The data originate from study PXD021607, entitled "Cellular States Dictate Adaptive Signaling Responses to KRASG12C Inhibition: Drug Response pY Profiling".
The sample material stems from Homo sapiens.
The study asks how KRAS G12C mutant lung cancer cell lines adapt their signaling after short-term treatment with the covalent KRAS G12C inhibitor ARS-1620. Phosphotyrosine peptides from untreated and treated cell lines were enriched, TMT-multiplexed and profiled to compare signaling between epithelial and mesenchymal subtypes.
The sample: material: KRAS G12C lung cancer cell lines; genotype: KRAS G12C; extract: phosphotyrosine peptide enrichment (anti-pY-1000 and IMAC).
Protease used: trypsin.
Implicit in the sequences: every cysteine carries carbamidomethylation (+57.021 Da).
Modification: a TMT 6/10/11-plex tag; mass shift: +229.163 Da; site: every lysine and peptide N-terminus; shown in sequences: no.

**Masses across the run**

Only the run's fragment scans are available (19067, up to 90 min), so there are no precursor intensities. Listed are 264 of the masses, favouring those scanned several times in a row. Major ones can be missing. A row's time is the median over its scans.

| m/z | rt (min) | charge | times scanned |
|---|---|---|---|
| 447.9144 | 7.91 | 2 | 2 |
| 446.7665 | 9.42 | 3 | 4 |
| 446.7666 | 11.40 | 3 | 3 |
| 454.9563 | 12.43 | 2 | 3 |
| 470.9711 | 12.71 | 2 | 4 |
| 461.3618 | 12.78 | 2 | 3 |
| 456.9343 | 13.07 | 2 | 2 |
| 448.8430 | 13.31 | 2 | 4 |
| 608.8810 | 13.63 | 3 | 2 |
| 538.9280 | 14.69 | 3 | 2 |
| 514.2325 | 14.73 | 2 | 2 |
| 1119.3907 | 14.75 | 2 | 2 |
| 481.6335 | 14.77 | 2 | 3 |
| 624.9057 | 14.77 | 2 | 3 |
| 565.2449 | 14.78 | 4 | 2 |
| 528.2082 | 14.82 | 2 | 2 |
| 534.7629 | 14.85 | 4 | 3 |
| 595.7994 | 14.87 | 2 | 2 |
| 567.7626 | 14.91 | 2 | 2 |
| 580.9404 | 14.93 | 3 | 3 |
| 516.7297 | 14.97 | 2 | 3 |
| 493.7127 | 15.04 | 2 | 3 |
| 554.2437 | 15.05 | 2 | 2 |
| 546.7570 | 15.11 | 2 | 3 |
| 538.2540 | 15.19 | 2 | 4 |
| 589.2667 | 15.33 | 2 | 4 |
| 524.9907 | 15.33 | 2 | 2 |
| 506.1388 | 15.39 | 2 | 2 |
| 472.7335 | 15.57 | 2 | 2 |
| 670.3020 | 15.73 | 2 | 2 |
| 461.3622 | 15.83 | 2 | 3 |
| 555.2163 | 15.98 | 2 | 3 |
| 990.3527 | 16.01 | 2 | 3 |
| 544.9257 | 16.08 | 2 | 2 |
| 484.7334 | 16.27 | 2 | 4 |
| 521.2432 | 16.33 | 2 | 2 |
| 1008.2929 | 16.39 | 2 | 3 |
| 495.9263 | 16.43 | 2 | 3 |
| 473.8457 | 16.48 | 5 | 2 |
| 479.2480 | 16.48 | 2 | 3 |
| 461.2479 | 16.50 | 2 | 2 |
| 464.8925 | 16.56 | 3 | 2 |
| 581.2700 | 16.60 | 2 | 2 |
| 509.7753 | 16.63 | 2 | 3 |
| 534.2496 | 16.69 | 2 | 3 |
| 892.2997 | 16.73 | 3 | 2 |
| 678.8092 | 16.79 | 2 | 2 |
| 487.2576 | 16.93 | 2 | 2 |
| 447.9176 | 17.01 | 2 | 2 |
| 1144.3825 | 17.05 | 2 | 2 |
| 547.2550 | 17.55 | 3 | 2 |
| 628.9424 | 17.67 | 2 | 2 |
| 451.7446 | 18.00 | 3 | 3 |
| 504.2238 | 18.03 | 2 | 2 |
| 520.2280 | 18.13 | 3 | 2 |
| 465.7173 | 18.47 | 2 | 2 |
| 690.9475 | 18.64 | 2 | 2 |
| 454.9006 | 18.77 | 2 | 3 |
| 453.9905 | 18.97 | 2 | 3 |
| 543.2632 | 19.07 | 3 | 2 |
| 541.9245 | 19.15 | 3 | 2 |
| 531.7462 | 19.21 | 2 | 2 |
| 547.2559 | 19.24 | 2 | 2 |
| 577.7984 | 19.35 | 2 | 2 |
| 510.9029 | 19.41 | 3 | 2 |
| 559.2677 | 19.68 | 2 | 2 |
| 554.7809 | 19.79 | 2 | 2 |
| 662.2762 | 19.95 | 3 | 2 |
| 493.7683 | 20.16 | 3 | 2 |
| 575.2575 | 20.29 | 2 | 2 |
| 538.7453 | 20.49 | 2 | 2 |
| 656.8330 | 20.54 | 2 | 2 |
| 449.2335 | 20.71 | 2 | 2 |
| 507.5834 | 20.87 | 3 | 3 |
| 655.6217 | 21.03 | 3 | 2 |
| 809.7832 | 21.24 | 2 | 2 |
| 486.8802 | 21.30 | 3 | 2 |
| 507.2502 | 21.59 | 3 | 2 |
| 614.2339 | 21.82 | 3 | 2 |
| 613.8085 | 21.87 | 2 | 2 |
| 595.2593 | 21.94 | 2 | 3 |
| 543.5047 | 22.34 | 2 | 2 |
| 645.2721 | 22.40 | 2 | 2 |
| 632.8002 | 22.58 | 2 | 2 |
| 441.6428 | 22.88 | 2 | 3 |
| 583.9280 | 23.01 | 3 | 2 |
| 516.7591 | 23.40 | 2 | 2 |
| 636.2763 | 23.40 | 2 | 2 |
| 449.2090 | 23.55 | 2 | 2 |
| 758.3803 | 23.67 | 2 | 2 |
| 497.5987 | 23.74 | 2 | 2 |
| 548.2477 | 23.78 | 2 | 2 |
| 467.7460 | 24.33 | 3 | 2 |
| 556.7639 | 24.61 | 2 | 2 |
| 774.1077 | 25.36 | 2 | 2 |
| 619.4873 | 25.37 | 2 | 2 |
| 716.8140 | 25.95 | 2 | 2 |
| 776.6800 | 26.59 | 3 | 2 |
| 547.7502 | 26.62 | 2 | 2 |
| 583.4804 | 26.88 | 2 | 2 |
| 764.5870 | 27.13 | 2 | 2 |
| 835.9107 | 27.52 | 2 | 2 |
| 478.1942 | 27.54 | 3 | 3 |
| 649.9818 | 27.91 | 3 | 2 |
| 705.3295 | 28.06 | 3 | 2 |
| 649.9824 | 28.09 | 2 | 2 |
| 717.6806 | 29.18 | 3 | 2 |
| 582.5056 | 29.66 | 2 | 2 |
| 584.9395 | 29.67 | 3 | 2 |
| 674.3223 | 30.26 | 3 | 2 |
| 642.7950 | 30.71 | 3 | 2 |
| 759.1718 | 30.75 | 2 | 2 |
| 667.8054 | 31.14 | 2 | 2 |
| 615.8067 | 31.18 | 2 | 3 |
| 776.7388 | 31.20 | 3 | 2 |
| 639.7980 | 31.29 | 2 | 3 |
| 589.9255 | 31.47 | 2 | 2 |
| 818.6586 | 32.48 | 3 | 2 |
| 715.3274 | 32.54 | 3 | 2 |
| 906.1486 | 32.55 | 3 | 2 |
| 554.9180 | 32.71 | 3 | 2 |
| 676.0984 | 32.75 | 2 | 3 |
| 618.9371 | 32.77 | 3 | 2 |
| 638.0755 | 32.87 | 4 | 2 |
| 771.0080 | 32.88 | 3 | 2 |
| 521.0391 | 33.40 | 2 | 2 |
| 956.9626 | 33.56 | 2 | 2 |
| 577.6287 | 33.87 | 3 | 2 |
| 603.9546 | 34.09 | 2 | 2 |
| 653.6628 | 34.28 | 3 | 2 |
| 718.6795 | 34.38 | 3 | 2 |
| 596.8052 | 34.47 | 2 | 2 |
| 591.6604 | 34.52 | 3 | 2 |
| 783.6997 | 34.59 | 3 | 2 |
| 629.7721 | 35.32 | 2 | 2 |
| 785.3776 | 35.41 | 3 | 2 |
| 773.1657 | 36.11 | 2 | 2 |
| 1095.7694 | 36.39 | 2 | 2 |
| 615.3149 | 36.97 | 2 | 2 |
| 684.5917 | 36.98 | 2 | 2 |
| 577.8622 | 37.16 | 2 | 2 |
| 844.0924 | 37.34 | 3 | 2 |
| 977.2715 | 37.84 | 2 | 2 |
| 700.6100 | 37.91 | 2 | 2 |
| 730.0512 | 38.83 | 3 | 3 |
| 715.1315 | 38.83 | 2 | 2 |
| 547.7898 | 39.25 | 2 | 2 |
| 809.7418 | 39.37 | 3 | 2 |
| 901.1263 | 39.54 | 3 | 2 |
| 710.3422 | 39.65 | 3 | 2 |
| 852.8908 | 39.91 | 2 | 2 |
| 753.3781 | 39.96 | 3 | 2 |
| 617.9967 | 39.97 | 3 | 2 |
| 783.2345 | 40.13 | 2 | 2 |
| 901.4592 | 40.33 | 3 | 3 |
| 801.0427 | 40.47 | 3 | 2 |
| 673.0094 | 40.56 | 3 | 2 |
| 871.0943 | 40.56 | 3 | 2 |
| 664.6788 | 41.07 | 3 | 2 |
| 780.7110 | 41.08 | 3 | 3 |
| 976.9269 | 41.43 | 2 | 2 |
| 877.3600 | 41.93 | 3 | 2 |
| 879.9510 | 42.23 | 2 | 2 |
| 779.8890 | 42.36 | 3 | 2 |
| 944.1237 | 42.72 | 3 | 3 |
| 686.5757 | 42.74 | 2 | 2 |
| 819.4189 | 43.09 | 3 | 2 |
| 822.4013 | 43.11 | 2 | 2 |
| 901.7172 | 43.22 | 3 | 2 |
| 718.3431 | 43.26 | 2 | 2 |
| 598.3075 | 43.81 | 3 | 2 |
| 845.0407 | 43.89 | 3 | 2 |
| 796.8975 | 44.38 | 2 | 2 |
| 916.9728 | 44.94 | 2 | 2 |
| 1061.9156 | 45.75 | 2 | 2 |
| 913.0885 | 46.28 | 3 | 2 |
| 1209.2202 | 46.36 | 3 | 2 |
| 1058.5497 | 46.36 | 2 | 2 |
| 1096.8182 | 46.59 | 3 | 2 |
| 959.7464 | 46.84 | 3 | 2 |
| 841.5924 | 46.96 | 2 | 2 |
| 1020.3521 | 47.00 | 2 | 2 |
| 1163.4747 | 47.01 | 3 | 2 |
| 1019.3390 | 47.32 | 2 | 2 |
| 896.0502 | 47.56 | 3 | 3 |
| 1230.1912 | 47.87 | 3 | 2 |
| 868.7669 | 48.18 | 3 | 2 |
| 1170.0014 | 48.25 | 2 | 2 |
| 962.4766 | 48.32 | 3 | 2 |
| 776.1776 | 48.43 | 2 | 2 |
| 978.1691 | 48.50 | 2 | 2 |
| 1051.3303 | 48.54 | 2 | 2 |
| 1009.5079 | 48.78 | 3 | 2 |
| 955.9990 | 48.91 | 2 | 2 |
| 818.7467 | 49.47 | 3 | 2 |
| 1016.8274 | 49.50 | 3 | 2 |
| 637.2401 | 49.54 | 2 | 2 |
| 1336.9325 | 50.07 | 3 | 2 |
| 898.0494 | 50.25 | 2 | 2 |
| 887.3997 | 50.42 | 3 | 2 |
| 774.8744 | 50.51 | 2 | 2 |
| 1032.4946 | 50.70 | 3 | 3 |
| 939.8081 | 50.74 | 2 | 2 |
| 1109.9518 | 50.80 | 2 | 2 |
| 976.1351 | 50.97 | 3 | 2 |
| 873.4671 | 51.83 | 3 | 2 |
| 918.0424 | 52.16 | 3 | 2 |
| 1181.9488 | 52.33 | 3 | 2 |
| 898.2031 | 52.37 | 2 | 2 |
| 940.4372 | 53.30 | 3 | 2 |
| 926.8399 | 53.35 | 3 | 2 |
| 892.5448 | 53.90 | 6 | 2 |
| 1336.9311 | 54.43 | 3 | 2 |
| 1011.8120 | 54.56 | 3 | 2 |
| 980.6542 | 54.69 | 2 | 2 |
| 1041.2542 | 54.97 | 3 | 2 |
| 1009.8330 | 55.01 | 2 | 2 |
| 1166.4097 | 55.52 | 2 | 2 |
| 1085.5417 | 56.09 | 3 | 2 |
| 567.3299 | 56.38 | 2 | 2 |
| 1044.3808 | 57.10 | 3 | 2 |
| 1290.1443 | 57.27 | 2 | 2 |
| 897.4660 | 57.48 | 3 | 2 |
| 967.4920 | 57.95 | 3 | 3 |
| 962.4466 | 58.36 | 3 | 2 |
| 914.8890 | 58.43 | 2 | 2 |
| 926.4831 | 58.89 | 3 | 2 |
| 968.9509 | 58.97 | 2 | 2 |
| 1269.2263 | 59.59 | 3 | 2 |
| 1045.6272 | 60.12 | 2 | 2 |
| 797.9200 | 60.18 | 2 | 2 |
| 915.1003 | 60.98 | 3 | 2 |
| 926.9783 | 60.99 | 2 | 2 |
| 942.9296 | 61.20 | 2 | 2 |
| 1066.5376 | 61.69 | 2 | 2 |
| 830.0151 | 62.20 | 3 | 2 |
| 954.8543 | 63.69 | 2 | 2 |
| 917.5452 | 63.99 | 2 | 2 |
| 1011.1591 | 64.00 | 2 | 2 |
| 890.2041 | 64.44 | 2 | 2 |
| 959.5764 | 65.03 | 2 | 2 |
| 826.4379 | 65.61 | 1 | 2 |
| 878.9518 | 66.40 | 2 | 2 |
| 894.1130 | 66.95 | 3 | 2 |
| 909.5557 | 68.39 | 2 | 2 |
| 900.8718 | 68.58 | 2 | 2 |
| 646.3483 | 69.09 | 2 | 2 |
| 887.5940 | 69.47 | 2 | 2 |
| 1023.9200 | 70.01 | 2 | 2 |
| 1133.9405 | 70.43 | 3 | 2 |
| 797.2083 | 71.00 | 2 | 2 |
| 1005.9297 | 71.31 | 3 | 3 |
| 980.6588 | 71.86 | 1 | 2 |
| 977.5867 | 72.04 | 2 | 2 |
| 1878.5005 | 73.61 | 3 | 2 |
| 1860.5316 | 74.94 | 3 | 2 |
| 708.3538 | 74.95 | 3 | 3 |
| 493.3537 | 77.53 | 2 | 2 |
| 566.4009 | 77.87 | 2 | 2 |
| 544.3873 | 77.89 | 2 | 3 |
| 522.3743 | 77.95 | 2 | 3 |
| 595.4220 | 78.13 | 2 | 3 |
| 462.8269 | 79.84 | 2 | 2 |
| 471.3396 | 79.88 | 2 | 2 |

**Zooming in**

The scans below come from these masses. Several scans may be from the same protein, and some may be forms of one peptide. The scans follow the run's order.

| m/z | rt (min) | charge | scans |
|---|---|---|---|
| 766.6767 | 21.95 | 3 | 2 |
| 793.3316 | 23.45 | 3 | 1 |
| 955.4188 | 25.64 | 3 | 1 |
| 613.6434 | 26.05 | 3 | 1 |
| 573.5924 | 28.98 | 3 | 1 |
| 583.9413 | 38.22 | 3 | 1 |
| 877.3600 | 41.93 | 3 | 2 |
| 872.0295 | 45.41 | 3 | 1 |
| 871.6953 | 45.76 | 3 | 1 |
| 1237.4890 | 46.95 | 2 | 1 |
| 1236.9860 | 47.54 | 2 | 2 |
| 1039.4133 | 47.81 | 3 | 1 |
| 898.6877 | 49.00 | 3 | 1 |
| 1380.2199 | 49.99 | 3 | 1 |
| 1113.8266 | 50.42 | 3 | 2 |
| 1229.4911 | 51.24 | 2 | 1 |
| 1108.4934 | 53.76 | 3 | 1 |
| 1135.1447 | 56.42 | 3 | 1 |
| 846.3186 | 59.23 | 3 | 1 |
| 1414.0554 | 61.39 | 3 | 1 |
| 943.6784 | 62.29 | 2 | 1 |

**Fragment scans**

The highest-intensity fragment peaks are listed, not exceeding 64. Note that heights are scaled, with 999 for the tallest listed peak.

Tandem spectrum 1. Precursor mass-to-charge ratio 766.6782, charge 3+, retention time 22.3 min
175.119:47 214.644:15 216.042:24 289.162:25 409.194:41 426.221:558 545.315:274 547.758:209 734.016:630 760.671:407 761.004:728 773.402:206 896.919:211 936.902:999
Labelled peaks: 175.119 y(1); 289.162 y(2); 426.221 y(3); 547.758 y(9)^2; 545.315 b(3); 773.402 b(5); 936.902 b(14)^2; 409.194 y(3)-NH3; 734.016 p-H3PO4^3; 760.671 p-H2O^3; 761.004 p-NH3^3; 216.042 immonium Y(ph)
Ranked matches:
- SLDNNY[Phospho]STPNERGDHNR - 75%
- SLDNNYST[Phospho]PNERGDHNR - 10%
Protein: Catenin delta-1 (CTNND1, O60716)

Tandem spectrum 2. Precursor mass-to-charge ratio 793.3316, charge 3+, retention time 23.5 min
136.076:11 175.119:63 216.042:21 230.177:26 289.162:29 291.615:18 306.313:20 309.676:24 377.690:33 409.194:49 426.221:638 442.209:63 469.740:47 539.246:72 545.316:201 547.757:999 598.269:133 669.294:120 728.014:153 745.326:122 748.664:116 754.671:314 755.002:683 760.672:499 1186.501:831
Labelled peaks: 175.119 y(1); 289.162 y(2); 426.221 y(3); 598.269 y(5); 377.690 y(6)^2; 442.209 y(7)^2; 547.757 y(9)^2; 545.316 b(3); 409.194 y(3)-NH3; 539.246 y(9)-NH3^2; 1186.501 b(8)-H3PO4; 760.672 p-H3PO4^3; 669.294 int(PNERGD); 136.076 immonium Y; 216.042 immonium Y(ph)
Ranked matches:
- SLDNNY[Phospho]ST[Phospho]PNERGDHNR - 85%
- SLDNNY[Phospho]S[Phospho]TPNERGDHNR - 5%
Protein: Catenin delta-1 (CTNND1, O60716)

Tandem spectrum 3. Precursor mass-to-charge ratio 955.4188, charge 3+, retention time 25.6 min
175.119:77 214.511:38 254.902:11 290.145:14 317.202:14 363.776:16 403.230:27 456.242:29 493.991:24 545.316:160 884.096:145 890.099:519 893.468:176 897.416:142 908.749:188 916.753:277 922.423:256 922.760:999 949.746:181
Labelled peaks: 175.119 y(1); 290.145 y(2); 403.230 y(3); 456.242 y(7)^2; 317.202 b(1); 545.316 b(3); 893.468 y(7)-H2O; 922.423 p-H3PO4^3; 922.760 p-H3PO4^3+i
Ranked matches:
- SLDNNY[Phospho]ST[Phospho]PNERGDHNRTLDR with an M+1 precursor - 55%
- SLDNNY[Phospho]S[Phospho]TPNERGDHNRTLDR with an M+1 precursor - 15%
- SLDNNY[Phospho]STPNERGDHNRT[Phospho]LDR with an M+1 precursor - 5%
- SLDNNYS[Phospho]T[Phospho]PNERGDHNRTLDR with an M+1 precursor - 5%
Protein: Catenin delta-1 (CTNND1, O60716)

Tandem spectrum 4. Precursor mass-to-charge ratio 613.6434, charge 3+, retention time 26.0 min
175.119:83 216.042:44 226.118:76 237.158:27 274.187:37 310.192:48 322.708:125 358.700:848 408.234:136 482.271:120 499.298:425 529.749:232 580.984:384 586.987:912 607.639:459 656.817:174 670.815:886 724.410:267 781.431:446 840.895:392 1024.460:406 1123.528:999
Labelled peaks: 175.119 y(1); 274.187 y(2); 499.298 y(4); 724.410 y(6); 781.431 y(7); 1024.460 y(8); 1123.528 y(9); 237.158 b(2)^2; 358.700 b(4)^2; 408.234 b(5)^2; 529.749 b(6)^2; 670.815 b(9)^2; 482.271 y(4)-NH3; 580.984 p-H3PO4^3; 607.639 p-H2O^3; 226.118 int(PQ); 216.042 immonium Y(ph)
Ranked matches:
- SRQDVY[Phospho]GPQPQVR - 99%
Protein: Catenin delta-1 (CTNND1, O60716)

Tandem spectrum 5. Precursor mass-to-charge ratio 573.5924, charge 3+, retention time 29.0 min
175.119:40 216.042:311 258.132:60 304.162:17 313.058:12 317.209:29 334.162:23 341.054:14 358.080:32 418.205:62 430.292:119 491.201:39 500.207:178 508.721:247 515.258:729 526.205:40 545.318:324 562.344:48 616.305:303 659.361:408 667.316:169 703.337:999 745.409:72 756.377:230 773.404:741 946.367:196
Labelled peaks: 175.119 y(1); 304.162 y(2); 418.205 y(3); 515.258 y(4); 258.132 y(4)^2; 616.305 y(5); 703.337 y(6); 946.367 y(7); 545.318 b(3); 659.361 b(4); 773.404 b(5); 756.377 b(5)-NH3; 745.409 a(5); 358.080 int(NY[Phospho]); 216.042 immonium Y(ph)
Ranked matches:
- SLDNNY[Phospho]STPNER - 99%
Protein: Catenin delta-1 (CTNND1, O60716)

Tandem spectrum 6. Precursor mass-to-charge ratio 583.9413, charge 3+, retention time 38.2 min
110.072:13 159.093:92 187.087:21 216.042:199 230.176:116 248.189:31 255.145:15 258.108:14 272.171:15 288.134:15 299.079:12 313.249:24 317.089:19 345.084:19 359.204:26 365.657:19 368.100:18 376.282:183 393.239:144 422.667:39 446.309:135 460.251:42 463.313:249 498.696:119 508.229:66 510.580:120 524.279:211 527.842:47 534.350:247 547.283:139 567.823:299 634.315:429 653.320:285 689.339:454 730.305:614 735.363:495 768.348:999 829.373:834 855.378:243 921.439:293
Labelled peaks: 272.171 y(2); 359.204 y(3); 460.251 y(4); 547.283 y(5); 634.315 y(6); 735.363 y(7); 921.439 y(8); 730.305 b(3); 829.373 b(4); 255.145 y(2)-NH3; 258.108 int(QE); 288.134 int(WT); 159.093 immonium W; 216.042 immonium Y(ph)
Ranked matches:
- Y[Phospho]QEVWTSSTSPR - 99%
Protein: Inactive tyrosine-protein kinase PEAK1 (PEAK1, Q9H792)

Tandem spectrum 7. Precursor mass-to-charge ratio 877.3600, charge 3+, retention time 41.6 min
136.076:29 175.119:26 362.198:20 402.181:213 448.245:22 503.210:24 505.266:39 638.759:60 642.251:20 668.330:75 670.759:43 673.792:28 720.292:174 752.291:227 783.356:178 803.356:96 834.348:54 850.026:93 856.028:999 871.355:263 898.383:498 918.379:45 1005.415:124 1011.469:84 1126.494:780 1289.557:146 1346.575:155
Labelled peaks: 175.119 y(1); 803.356 y(6); 402.181 y(6)^2; 918.379 y(7); 1005.415 y(8); 503.210 y(8)^2; 642.251 y(10)^2; 670.759 y(11)^2; 752.291 y(12)^2; 448.245 b(2); 505.266 b(3); 668.330 b(4); 783.356 b(5); 898.383 b(6); 1011.469 b(7); 1126.494 b(8); 1289.557 b(9); 1346.575 b(10); 638.759 y(11)-CH4SO^2; 720.292 y(12)-CH4SO^2; 871.355 p-NH3^3; 136.076 immonium Y
Ranked matches:
- SMGYDDLDYGMM[Oxidation]SDY[Phospho]GTARR with an M+1 precursor - 50%
- SMGYDDLDYGM[Oxidation]MSDY[Phospho]GTARR with an M+1 precursor - 45%
Protein: Catenin delta-1 (CTNND1, O60716)

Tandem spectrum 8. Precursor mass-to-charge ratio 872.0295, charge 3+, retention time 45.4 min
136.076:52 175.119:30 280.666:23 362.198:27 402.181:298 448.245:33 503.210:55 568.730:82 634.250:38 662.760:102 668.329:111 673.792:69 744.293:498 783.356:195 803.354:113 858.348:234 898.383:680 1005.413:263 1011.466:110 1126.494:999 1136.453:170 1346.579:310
Labelled peaks: 175.119 y(1); 280.666 y(5)^2; 803.354 y(6); 402.181 y(6)^2; 1005.413 y(8); 503.210 y(8)^2; 1136.453 y(9); 568.730 y(9)^2; 634.250 y(10)^2; 662.760 y(11)^2; 744.293 y(12)^2; 858.348 y(14)^2; 448.245 b(2); 668.329 b(4); 783.356 b(5); 898.383 b(6); 1011.466 b(7); 1126.494 b(8); 1346.579 b(10); 136.076 immonium Y
Ranked matches:
- SMGYDDLDYGMMSDY[Phospho]GTARR with an M+1 precursor - 99%
Protein: Catenin delta-1 (CTNND1, O60716)

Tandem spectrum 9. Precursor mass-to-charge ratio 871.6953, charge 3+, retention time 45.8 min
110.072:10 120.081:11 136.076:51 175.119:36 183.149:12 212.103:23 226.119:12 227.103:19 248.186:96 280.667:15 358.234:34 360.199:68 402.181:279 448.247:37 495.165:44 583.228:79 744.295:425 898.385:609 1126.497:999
Labelled peaks: 175.119 y(1); 280.667 y(5)^2; 402.181 y(6)^2; 744.295 y(12)^2; 448.247 b(2); 898.385 b(6); 1126.497 b(8); 136.076 immonium Y
Ranked matches:
- SMGYDDLDYGMMSDY[Phospho]GTARR - 85%
Protein: Catenin delta-1 (CTNND1, O60716)

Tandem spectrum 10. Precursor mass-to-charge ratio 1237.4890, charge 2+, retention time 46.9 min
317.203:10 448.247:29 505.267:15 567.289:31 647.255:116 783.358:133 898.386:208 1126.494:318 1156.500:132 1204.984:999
Labelled peaks: 647.255 y(5); 317.203 b(1); 448.247 b(2); 505.267 b(3); 783.358 b(5); 898.386 b(6); 1126.494 b(8); 1204.984 p-CH4SO^2
Ranked matches:
- SMGYDDLDYGM[Oxidation]MSDY[Phospho]GTAR with an M+1 precursor - 40%
- SMGYDDLDYGMM[Oxidation]SDY[Phospho]GTAR with an M+1 precursor - 40%
- SMGYDDLDYGM[Oxidation]MSDYGT[Phospho]AR with an M+1 precursor - 5%
Protein: Catenin delta-1 (CTNND1, O60716)

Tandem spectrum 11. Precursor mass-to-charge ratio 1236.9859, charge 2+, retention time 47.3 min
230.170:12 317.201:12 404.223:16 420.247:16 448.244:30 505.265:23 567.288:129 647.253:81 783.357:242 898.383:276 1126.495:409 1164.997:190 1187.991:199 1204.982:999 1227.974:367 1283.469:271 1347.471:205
Against scan 9, the neutral mass is about 140.11 Da lighter. Shared peaks include that scan's b(2), b(6) and b(8).
Labelled peaks: 404.223 y(4); 647.253 y(5); 1347.471 y(11); 317.201 b(1); 448.244 b(2); 505.265 b(3); 783.357 b(5); 898.383 b(6); 1126.495 b(8); 420.247 a(2); 1187.991 p-H3PO4^2; 1204.982 p-CH4SO^2; 1227.974 p-H2O^2; 230.170 cleaved tag
Ranked matches:
- SMGYDDLDYGM[Oxidation]MSDY[Phospho]GTAR - 60%
- SMGYDDLDY[Phospho]GM[Oxidation]MSDYGTAR - 15%
- SMGYDDLDY[Phospho]GMM[Oxidation]SDYGTAR - 15%
Protein: Catenin delta-1 (CTNND1, O60716)

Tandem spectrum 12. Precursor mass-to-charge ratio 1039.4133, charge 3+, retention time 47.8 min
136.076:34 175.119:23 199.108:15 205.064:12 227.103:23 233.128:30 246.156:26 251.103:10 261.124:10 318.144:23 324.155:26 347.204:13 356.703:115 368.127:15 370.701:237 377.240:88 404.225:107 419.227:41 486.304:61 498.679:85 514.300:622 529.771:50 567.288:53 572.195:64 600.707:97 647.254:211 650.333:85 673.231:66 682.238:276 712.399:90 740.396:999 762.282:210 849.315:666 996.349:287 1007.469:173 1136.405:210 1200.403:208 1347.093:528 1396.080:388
Labelled peaks: 175.119 y(1); 246.156 y(2); 347.204 y(3); 404.225 y(4); 647.254 y(5); 762.282 y(6); 849.315 y(7); 996.349 y(8); 498.679 y(8)^2; 136.076 immonium Y
Ranked matches:
- EDDQRSMGYDDLDYGMM[Oxidation]SDY[Phospho]GTAR - 45%
- EDDQRSM[Oxidation]GYDDLDYGMMSDY[Phospho]GTAR - 25%
- EDDQRSMGYDDLDYGM[Oxidation]MSDY[Phospho]GTAR - 15%
Protein: Catenin delta-1 (CTNND1, O60716)

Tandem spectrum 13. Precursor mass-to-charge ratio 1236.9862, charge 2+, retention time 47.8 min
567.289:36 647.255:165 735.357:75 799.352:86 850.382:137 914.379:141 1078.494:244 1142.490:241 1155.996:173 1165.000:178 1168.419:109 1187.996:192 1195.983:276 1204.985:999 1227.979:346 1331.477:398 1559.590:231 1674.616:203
Labelled peaks: 647.255 y(5); 1168.419 y(10); 1331.477 y(11); 1559.590 y(13); 1674.616 y(14); 799.352 b(5); 914.379 b(6); 1142.490 b(8); 850.382 b(6)-CH4SO; 1078.494 b(8)-CH4SO; 1187.996 p-H3PO4^2; 1204.985 p-CH4SO^2; 1227.979 p-H2O^2
Ranked matches:
- SM[Oxidation]GYDDLDYGMMSDY[Phospho]GTAR - 90%
Protein: Catenin delta-1 (CTNND1, O60716)

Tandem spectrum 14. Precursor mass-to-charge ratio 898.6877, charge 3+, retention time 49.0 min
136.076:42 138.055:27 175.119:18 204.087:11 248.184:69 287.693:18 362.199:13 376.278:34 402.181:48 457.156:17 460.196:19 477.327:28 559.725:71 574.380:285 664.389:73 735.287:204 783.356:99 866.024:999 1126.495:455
Labelled peaks: 175.119 y(1); 402.181 y(6)^2; 783.356 b(5); 1126.495 b(8); 559.725 y(9)-H3PO4^2; 735.287 y(12)-H3PO4^2; 136.076 immonium Y
Ranked matches:
- SMGYDDLDYGMMS[Phospho]DY[Phospho]GTARR with an M+1 precursor - 55%
- SMGYDDLDYGMMS[Phospho]DYGT[Phospho]ARR with an M+1 precursor - 10%
Protein: Catenin delta-1 (CTNND1, O60716), if the peptide is right

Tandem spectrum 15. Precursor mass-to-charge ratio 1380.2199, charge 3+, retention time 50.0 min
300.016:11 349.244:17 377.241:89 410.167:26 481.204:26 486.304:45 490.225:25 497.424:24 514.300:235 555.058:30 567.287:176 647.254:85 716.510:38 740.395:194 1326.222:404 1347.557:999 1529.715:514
Labelled peaks: 567.287 y(5); 377.241 b(1); 514.300 b(2); 740.395 b(4); 1529.715 b(11); 349.244 a(1); 486.304 a(2)
Ranked matches:
- FHPEPYGLEDDQRSM[Oxidation]GY[Phospho]DDLDY[Phospho]GMMSDYGTAR with an M+2 precursor - 15%
- FHPEPYGLEDDQRSM[Oxidation]GYDDLDY[Phospho]GMMSDY[Phospho]GTAR with an M+2 precursor - 10%
- FHPEPYGLEDDQRSM[Oxidation]GY[Phospho]DDLDYGMMSDY[Phospho]GTAR with an M+2 precursor - 5%
Protein: Catenin delta-1 (CTNND1, O60716), if the peptide is right

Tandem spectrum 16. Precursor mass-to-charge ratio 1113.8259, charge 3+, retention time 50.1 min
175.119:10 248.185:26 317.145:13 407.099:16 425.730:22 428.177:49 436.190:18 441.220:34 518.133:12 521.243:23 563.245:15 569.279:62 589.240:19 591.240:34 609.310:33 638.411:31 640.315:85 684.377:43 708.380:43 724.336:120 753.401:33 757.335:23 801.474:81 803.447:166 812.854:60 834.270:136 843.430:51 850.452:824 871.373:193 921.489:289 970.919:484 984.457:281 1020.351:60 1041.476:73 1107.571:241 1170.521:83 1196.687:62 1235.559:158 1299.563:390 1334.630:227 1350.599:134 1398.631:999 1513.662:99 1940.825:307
Labelled peaks: 175.119 y(1); 441.220 y(3); 569.279 y(4); 640.315 y(5); 753.401 y(6); 850.452 y(7); 425.730 y(7)^2; 921.489 y(8); 1107.571 y(9); 1350.599 y(10); 1513.662 y(11); 757.335 y(11)^2; 1940.825 y(15); 970.919 y(15)^2; 609.310 b(3); 724.336 b(4); 871.373 b(5); 984.457 b(6); 1041.476 b(7); 1170.521 b(8); 1299.563 b(9); 1398.631 b(10); 812.854 y(12)-NH3^2; 1235.559 b(9)-CH4SO; 1334.630 b(10)-CH4SO; 407.099 int(YY[Phospho]); 428.177 int(PSDQ); 591.240 int(PSDQY); 834.270 int(PSDQYY[Phospho])
Ranked matches:
- SYEDM[Oxidation]IGEEVPSDQYY[Phospho]WAPLAQHER with an M+1 precursor - 90%
- SYEDM[Oxidation]IGEEVPSDQY[Phospho]YWAPLAQHER with an M+1 precursor - 5%
Protein: Catenin delta-1 (CTNND1, O60716)

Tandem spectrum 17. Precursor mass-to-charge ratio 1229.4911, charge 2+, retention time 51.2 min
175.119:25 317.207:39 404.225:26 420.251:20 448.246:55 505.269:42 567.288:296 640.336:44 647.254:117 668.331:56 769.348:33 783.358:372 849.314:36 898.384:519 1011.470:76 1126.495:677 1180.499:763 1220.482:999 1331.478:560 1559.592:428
Labelled peaks: 175.119 y(1); 404.225 y(4); 567.288 y(5); 769.348 y(7); 1331.478 y(11); 1559.592 y(13); 317.207 b(1); 448.246 b(2); 505.269 b(3); 668.331 b(4); 783.358 b(5); 898.384 b(6); 1011.470 b(7); 1126.495 b(8); 420.251 a(2); 640.336 a(4); 1220.482 p-NH3^2
Ranked matches:
- SMGYDDLDY[Phospho]GMMSDYGTAR with an M+1 precursor - 70%
- SMGYDDLDYGMMSDY[Phospho]GTAR with an M+1 precursor - 30%
Protein: Catenin delta-1 (CTNND1, O60716)

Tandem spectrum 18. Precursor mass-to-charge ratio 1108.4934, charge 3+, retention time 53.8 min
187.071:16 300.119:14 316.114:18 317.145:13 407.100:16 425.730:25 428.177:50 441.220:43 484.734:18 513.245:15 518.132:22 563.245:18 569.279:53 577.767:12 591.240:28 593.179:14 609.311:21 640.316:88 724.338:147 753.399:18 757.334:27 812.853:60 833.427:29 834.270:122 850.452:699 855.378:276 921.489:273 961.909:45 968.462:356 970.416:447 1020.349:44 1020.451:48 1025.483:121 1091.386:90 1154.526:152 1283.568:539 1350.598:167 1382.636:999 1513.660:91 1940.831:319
Labelled peaks: 441.220 y(3); 569.279 y(4); 640.316 y(5); 753.399 y(6); 850.452 y(7); 425.730 y(7)^2; 921.489 y(8); 1350.598 y(10); 1513.660 y(11); 757.334 y(11)^2; 1940.831 y(15); 1020.451 y(16)^2; 609.311 b(3); 724.338 b(4); 855.378 b(5); 968.462 b(6); 1025.483 b(7); 1154.526 b(8); 1283.568 b(9); 1382.636 b(10); 833.427 y(7)-NH3; 812.853 y(12)-NH3^2; 961.909 y(15)-H2O^2; 187.071 int(GE); 300.119 int(PSD); 316.114 int(GEE); 407.100 int(YY[Phospho]); 428.177 int(PSDQ); 591.240 int(PSDQY); 593.179 int(YY[Phospho]W); 834.270 int(PSDQYY[Phospho])
Ranked matches:
- SYEDMIGEEVPSDQYY[Phospho]WAPLAQHER with an M+1 precursor - 90%
- SYEDMIGEEVPSDQY[Phospho]YWAPLAQHER with an M+1 precursor - 5%
Protein: Catenin delta-1 (CTNND1, O60716)

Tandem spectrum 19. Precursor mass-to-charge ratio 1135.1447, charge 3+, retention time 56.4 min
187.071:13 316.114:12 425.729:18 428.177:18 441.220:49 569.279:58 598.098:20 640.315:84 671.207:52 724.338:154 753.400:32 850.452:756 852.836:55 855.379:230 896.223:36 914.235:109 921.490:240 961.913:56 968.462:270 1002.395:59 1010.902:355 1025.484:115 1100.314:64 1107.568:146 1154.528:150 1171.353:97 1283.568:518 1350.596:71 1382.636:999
Labelled peaks: 441.220 y(3); 569.279 y(4); 640.315 y(5); 753.400 y(6); 850.452 y(7); 425.729 y(7)^2; 921.490 y(8); 1107.568 y(9); 1350.596 y(10); 1010.902 y(15)^2; 724.338 b(4); 855.379 b(5); 968.462 b(6); 1025.484 b(7); 1154.528 b(8); 1283.568 b(9); 1382.636 b(10); 961.913 y(15)-H3PO4^2; 1002.395 y(15)-NH3^2; 187.071 int(GE); 316.114 int(GEE); 671.207 int(PS[Phospho]DQY); 914.235 int(PS[Phospho]DQYY[Phospho])
Ranked matches:
- SYEDMIGEEVPS[Phospho]DQYY[Phospho]WAPLAQHER with an M+1 precursor - 60%
- SYEDMIGEEVPSDQY[Phospho]Y[Phospho]WAPLAQHER with an M+1 precursor - 25%
- SYEDMIGEEVPS[Phospho]DQY[Phospho]YWAPLAQHER with an M+1 precursor - 10%
Protein: Catenin delta-1 (CTNND1, O60716)

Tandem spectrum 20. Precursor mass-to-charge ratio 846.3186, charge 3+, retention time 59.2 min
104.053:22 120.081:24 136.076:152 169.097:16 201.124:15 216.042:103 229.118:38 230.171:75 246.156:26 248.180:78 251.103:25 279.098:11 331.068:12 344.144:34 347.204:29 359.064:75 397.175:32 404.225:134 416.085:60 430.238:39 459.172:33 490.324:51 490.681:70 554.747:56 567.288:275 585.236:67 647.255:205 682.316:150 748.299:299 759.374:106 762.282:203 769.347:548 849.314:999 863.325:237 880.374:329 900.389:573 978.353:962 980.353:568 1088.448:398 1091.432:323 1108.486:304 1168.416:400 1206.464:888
Against scan 13, this peptide measures about 63.98 Da heavier. The peaks in common include scan 13's y(5) and y(10). Shifted by that mass: scan 13's b(5) to 863.325, b(6) to 978.353, b(8) to 1206.464.
Labelled peaks: 246.156 y(2); 347.204 y(3); 404.225 y(4); 647.255 y(5); 762.282 y(6); 849.314 y(7); 980.353 y(8); 490.681 y(8)^2; 1168.416 y(10); 585.236 b(3); 748.299 b(4); 863.325 b(5); 978.353 b(6); 1091.432 b(7); 1206.464 b(8); 880.374 b(6)-H3PO4; 1108.486 b(8)-H3PO4; 201.124 int(DL-CO); 229.118 int(DL); 251.103 int(YD-CO); 279.098 int(YD); 331.068 int(DY[Phospho]-CO); 344.144 int(DDL); 359.064 int(DY[Phospho]); 416.085 int(DY[Phospho]G); 459.172 int(DDLD); 104.053 immonium M; 136.076 immonium Y; 216.042 immonium Y(ph); 230.171 cleaved tag
Ranked matches:
- S[Phospho]MGYDDLDYGMMSDY[Phospho]GTAR - 65%
- S[Phospho]MGYDDLDY[Phospho]GMMSDYGTAR - 35%
Protein: Catenin delta-1 (CTNND1, O60716)

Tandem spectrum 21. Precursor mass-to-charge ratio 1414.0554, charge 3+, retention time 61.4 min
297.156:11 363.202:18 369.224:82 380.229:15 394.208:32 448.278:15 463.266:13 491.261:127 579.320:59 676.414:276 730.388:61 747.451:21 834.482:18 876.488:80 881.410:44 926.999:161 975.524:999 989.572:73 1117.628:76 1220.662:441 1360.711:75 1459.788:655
Labelled peaks: 369.224 y(3); 676.414 y(6); 747.451 y(7); 834.482 y(8); 1220.662 y(12); 1459.788 y(15); 926.999 y(19)^2; 975.524 y(20)^2; 448.278 b(2); 579.320 b(3); 876.488 b(6); 989.572 b(7); 1117.628 b(8); 1360.711 b(10); 297.156 int(PAQ); 363.202 int(PPPA); 394.208 int(PPAQ); 491.261 int(PPPAQ)
Ranked matches:
- AFMPSILQNETYGALLSGS[Phospho]PPPAQPAAPSTTSAPPLPPR with an M+1 precursor - 30%
- AFMPSILQNETY[Phospho]GALLSGSPPPAQPAAPSTTSAPPLPPR with an M+1 precursor - 30%
- AFMPSILQNET[Phospho]YGALLSGSPPPAQPAAPSTTSAPPLPPR with an M+1 precursor - 20%
- AFMPSILQNETYGALLS[Phospho]GSPPPAQPAAPSTTSAPPLPPR with an M+1 precursor - 10%
Protein: Arf-GAP with SH3 domain, ANK repeat and PH domain-containing protein 2 (ASAP2, O43150)

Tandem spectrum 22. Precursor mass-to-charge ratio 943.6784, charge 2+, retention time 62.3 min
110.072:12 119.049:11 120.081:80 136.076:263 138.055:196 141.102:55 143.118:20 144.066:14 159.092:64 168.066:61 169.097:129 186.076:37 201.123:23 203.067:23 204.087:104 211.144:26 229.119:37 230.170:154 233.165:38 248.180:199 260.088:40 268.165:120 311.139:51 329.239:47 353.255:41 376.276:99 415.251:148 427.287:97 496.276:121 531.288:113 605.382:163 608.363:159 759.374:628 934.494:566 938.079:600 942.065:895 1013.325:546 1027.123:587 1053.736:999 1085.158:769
Labelled peaks: none made
Ranked matches: unidentified

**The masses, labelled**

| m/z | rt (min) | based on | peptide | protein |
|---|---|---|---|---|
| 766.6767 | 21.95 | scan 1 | SLDNNY[Phospho]STPNERGDHNR (site uncertain) | CTNND1 |
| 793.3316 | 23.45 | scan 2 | SLDNNY[Phospho]ST[Phospho]PNERGDHNR (site uncertain) | CTNND1 |
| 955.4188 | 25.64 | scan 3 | SLDNNY[Phospho]ST[Phospho]PNERGDHNRTLDR with an M+1 precursor (site uncertain) | CTNND1 |
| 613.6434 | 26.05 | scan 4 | SRQDVY[Phospho]GPQPQVR | CTNND1 |
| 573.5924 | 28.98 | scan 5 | SLDNNY[Phospho]STPNER | CTNND1 |
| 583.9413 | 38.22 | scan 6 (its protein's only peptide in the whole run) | Y[Phospho]QEVWTSSTSPR | PEAK1 (rests on one peptide) |
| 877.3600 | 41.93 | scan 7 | SMGYDDLDYGMM[Oxidation]SDY[Phospho]GTARR with an M+1 precursor (site uncertain) | CTNND1 |
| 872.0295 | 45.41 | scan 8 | SMGYDDLDYGMMSDY[Phospho]GTARR with an M+1 precursor | CTNND1 |
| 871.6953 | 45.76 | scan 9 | SMGYDDLDYGMMSDY[Phospho]GTARR | CTNND1 |
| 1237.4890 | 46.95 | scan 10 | SMGYDDLDYGM[Oxidation]MSDY[Phospho]GTAR with an M+1 precursor (site uncertain) | CTNND1 |
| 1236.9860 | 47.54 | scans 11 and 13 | SM[Oxidation]GYDDLDYGMMSDY[Phospho]GTAR | CTNND1 |
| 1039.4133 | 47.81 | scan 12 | EDDQRSMGYDDLDYGMM[Oxidation]SDY[Phospho]GTAR (site uncertain) | CTNND1 |
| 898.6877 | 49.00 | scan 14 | SMGYDDLDYGMMS[Phospho]DY[Phospho]GTARR with an M+1 precursor (uncertain) | CTNND1, if the peptide is right |
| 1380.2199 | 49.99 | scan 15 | FHPEPYGLEDDQRSM[Oxidation]GY[Phospho]DDLDY[Phospho]GMMSDYGTAR with an M+2 precursor (only a guess) | CTNND1, if the peptide is right |
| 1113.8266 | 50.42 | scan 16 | SYEDM[Oxidation]IGEEVPSDQYY[Phospho]WAPLAQHER with an M+1 precursor (site uncertain) | CTNND1 |
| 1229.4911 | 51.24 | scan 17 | SMGYDDLDY[Phospho]GMMSDYGTAR with an M+1 precursor (site uncertain) | CTNND1 |
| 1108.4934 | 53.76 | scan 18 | SYEDMIGEEVPSDQYY[Phospho]WAPLAQHER with an M+1 precursor (site uncertain) | CTNND1 |
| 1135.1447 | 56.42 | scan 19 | SYEDMIGEEVPS[Phospho]DQYY[Phospho]WAPLAQHER with an M+1 precursor (site uncertain) | CTNND1 |
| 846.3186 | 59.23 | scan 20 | S[Phospho]MGYDDLDYGMMSDY[Phospho]GTAR (site uncertain) | CTNND1 |
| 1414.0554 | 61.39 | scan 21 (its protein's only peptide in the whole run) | AFMPSILQNETYGALLSGS[Phospho]PPPAQPAAPSTTSAPPLPPR with an M+1 precursor (site uncertain) | ASAP2 (rests on one peptide) |
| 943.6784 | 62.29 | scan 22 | unlabelled | - |

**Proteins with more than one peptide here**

- Scans 1, 2, 3, 4, 5, 7, 8, 9, 10, 11, 12, 13, 16, 17, 18, 19 and 20: 8 peptides of Catenin delta-1 (CTNND1, O60716). These scans cover residues 252-264, 283-307, 320-344 and 899-919 of its 968 residues. Scans 14 and 15 may belong here too.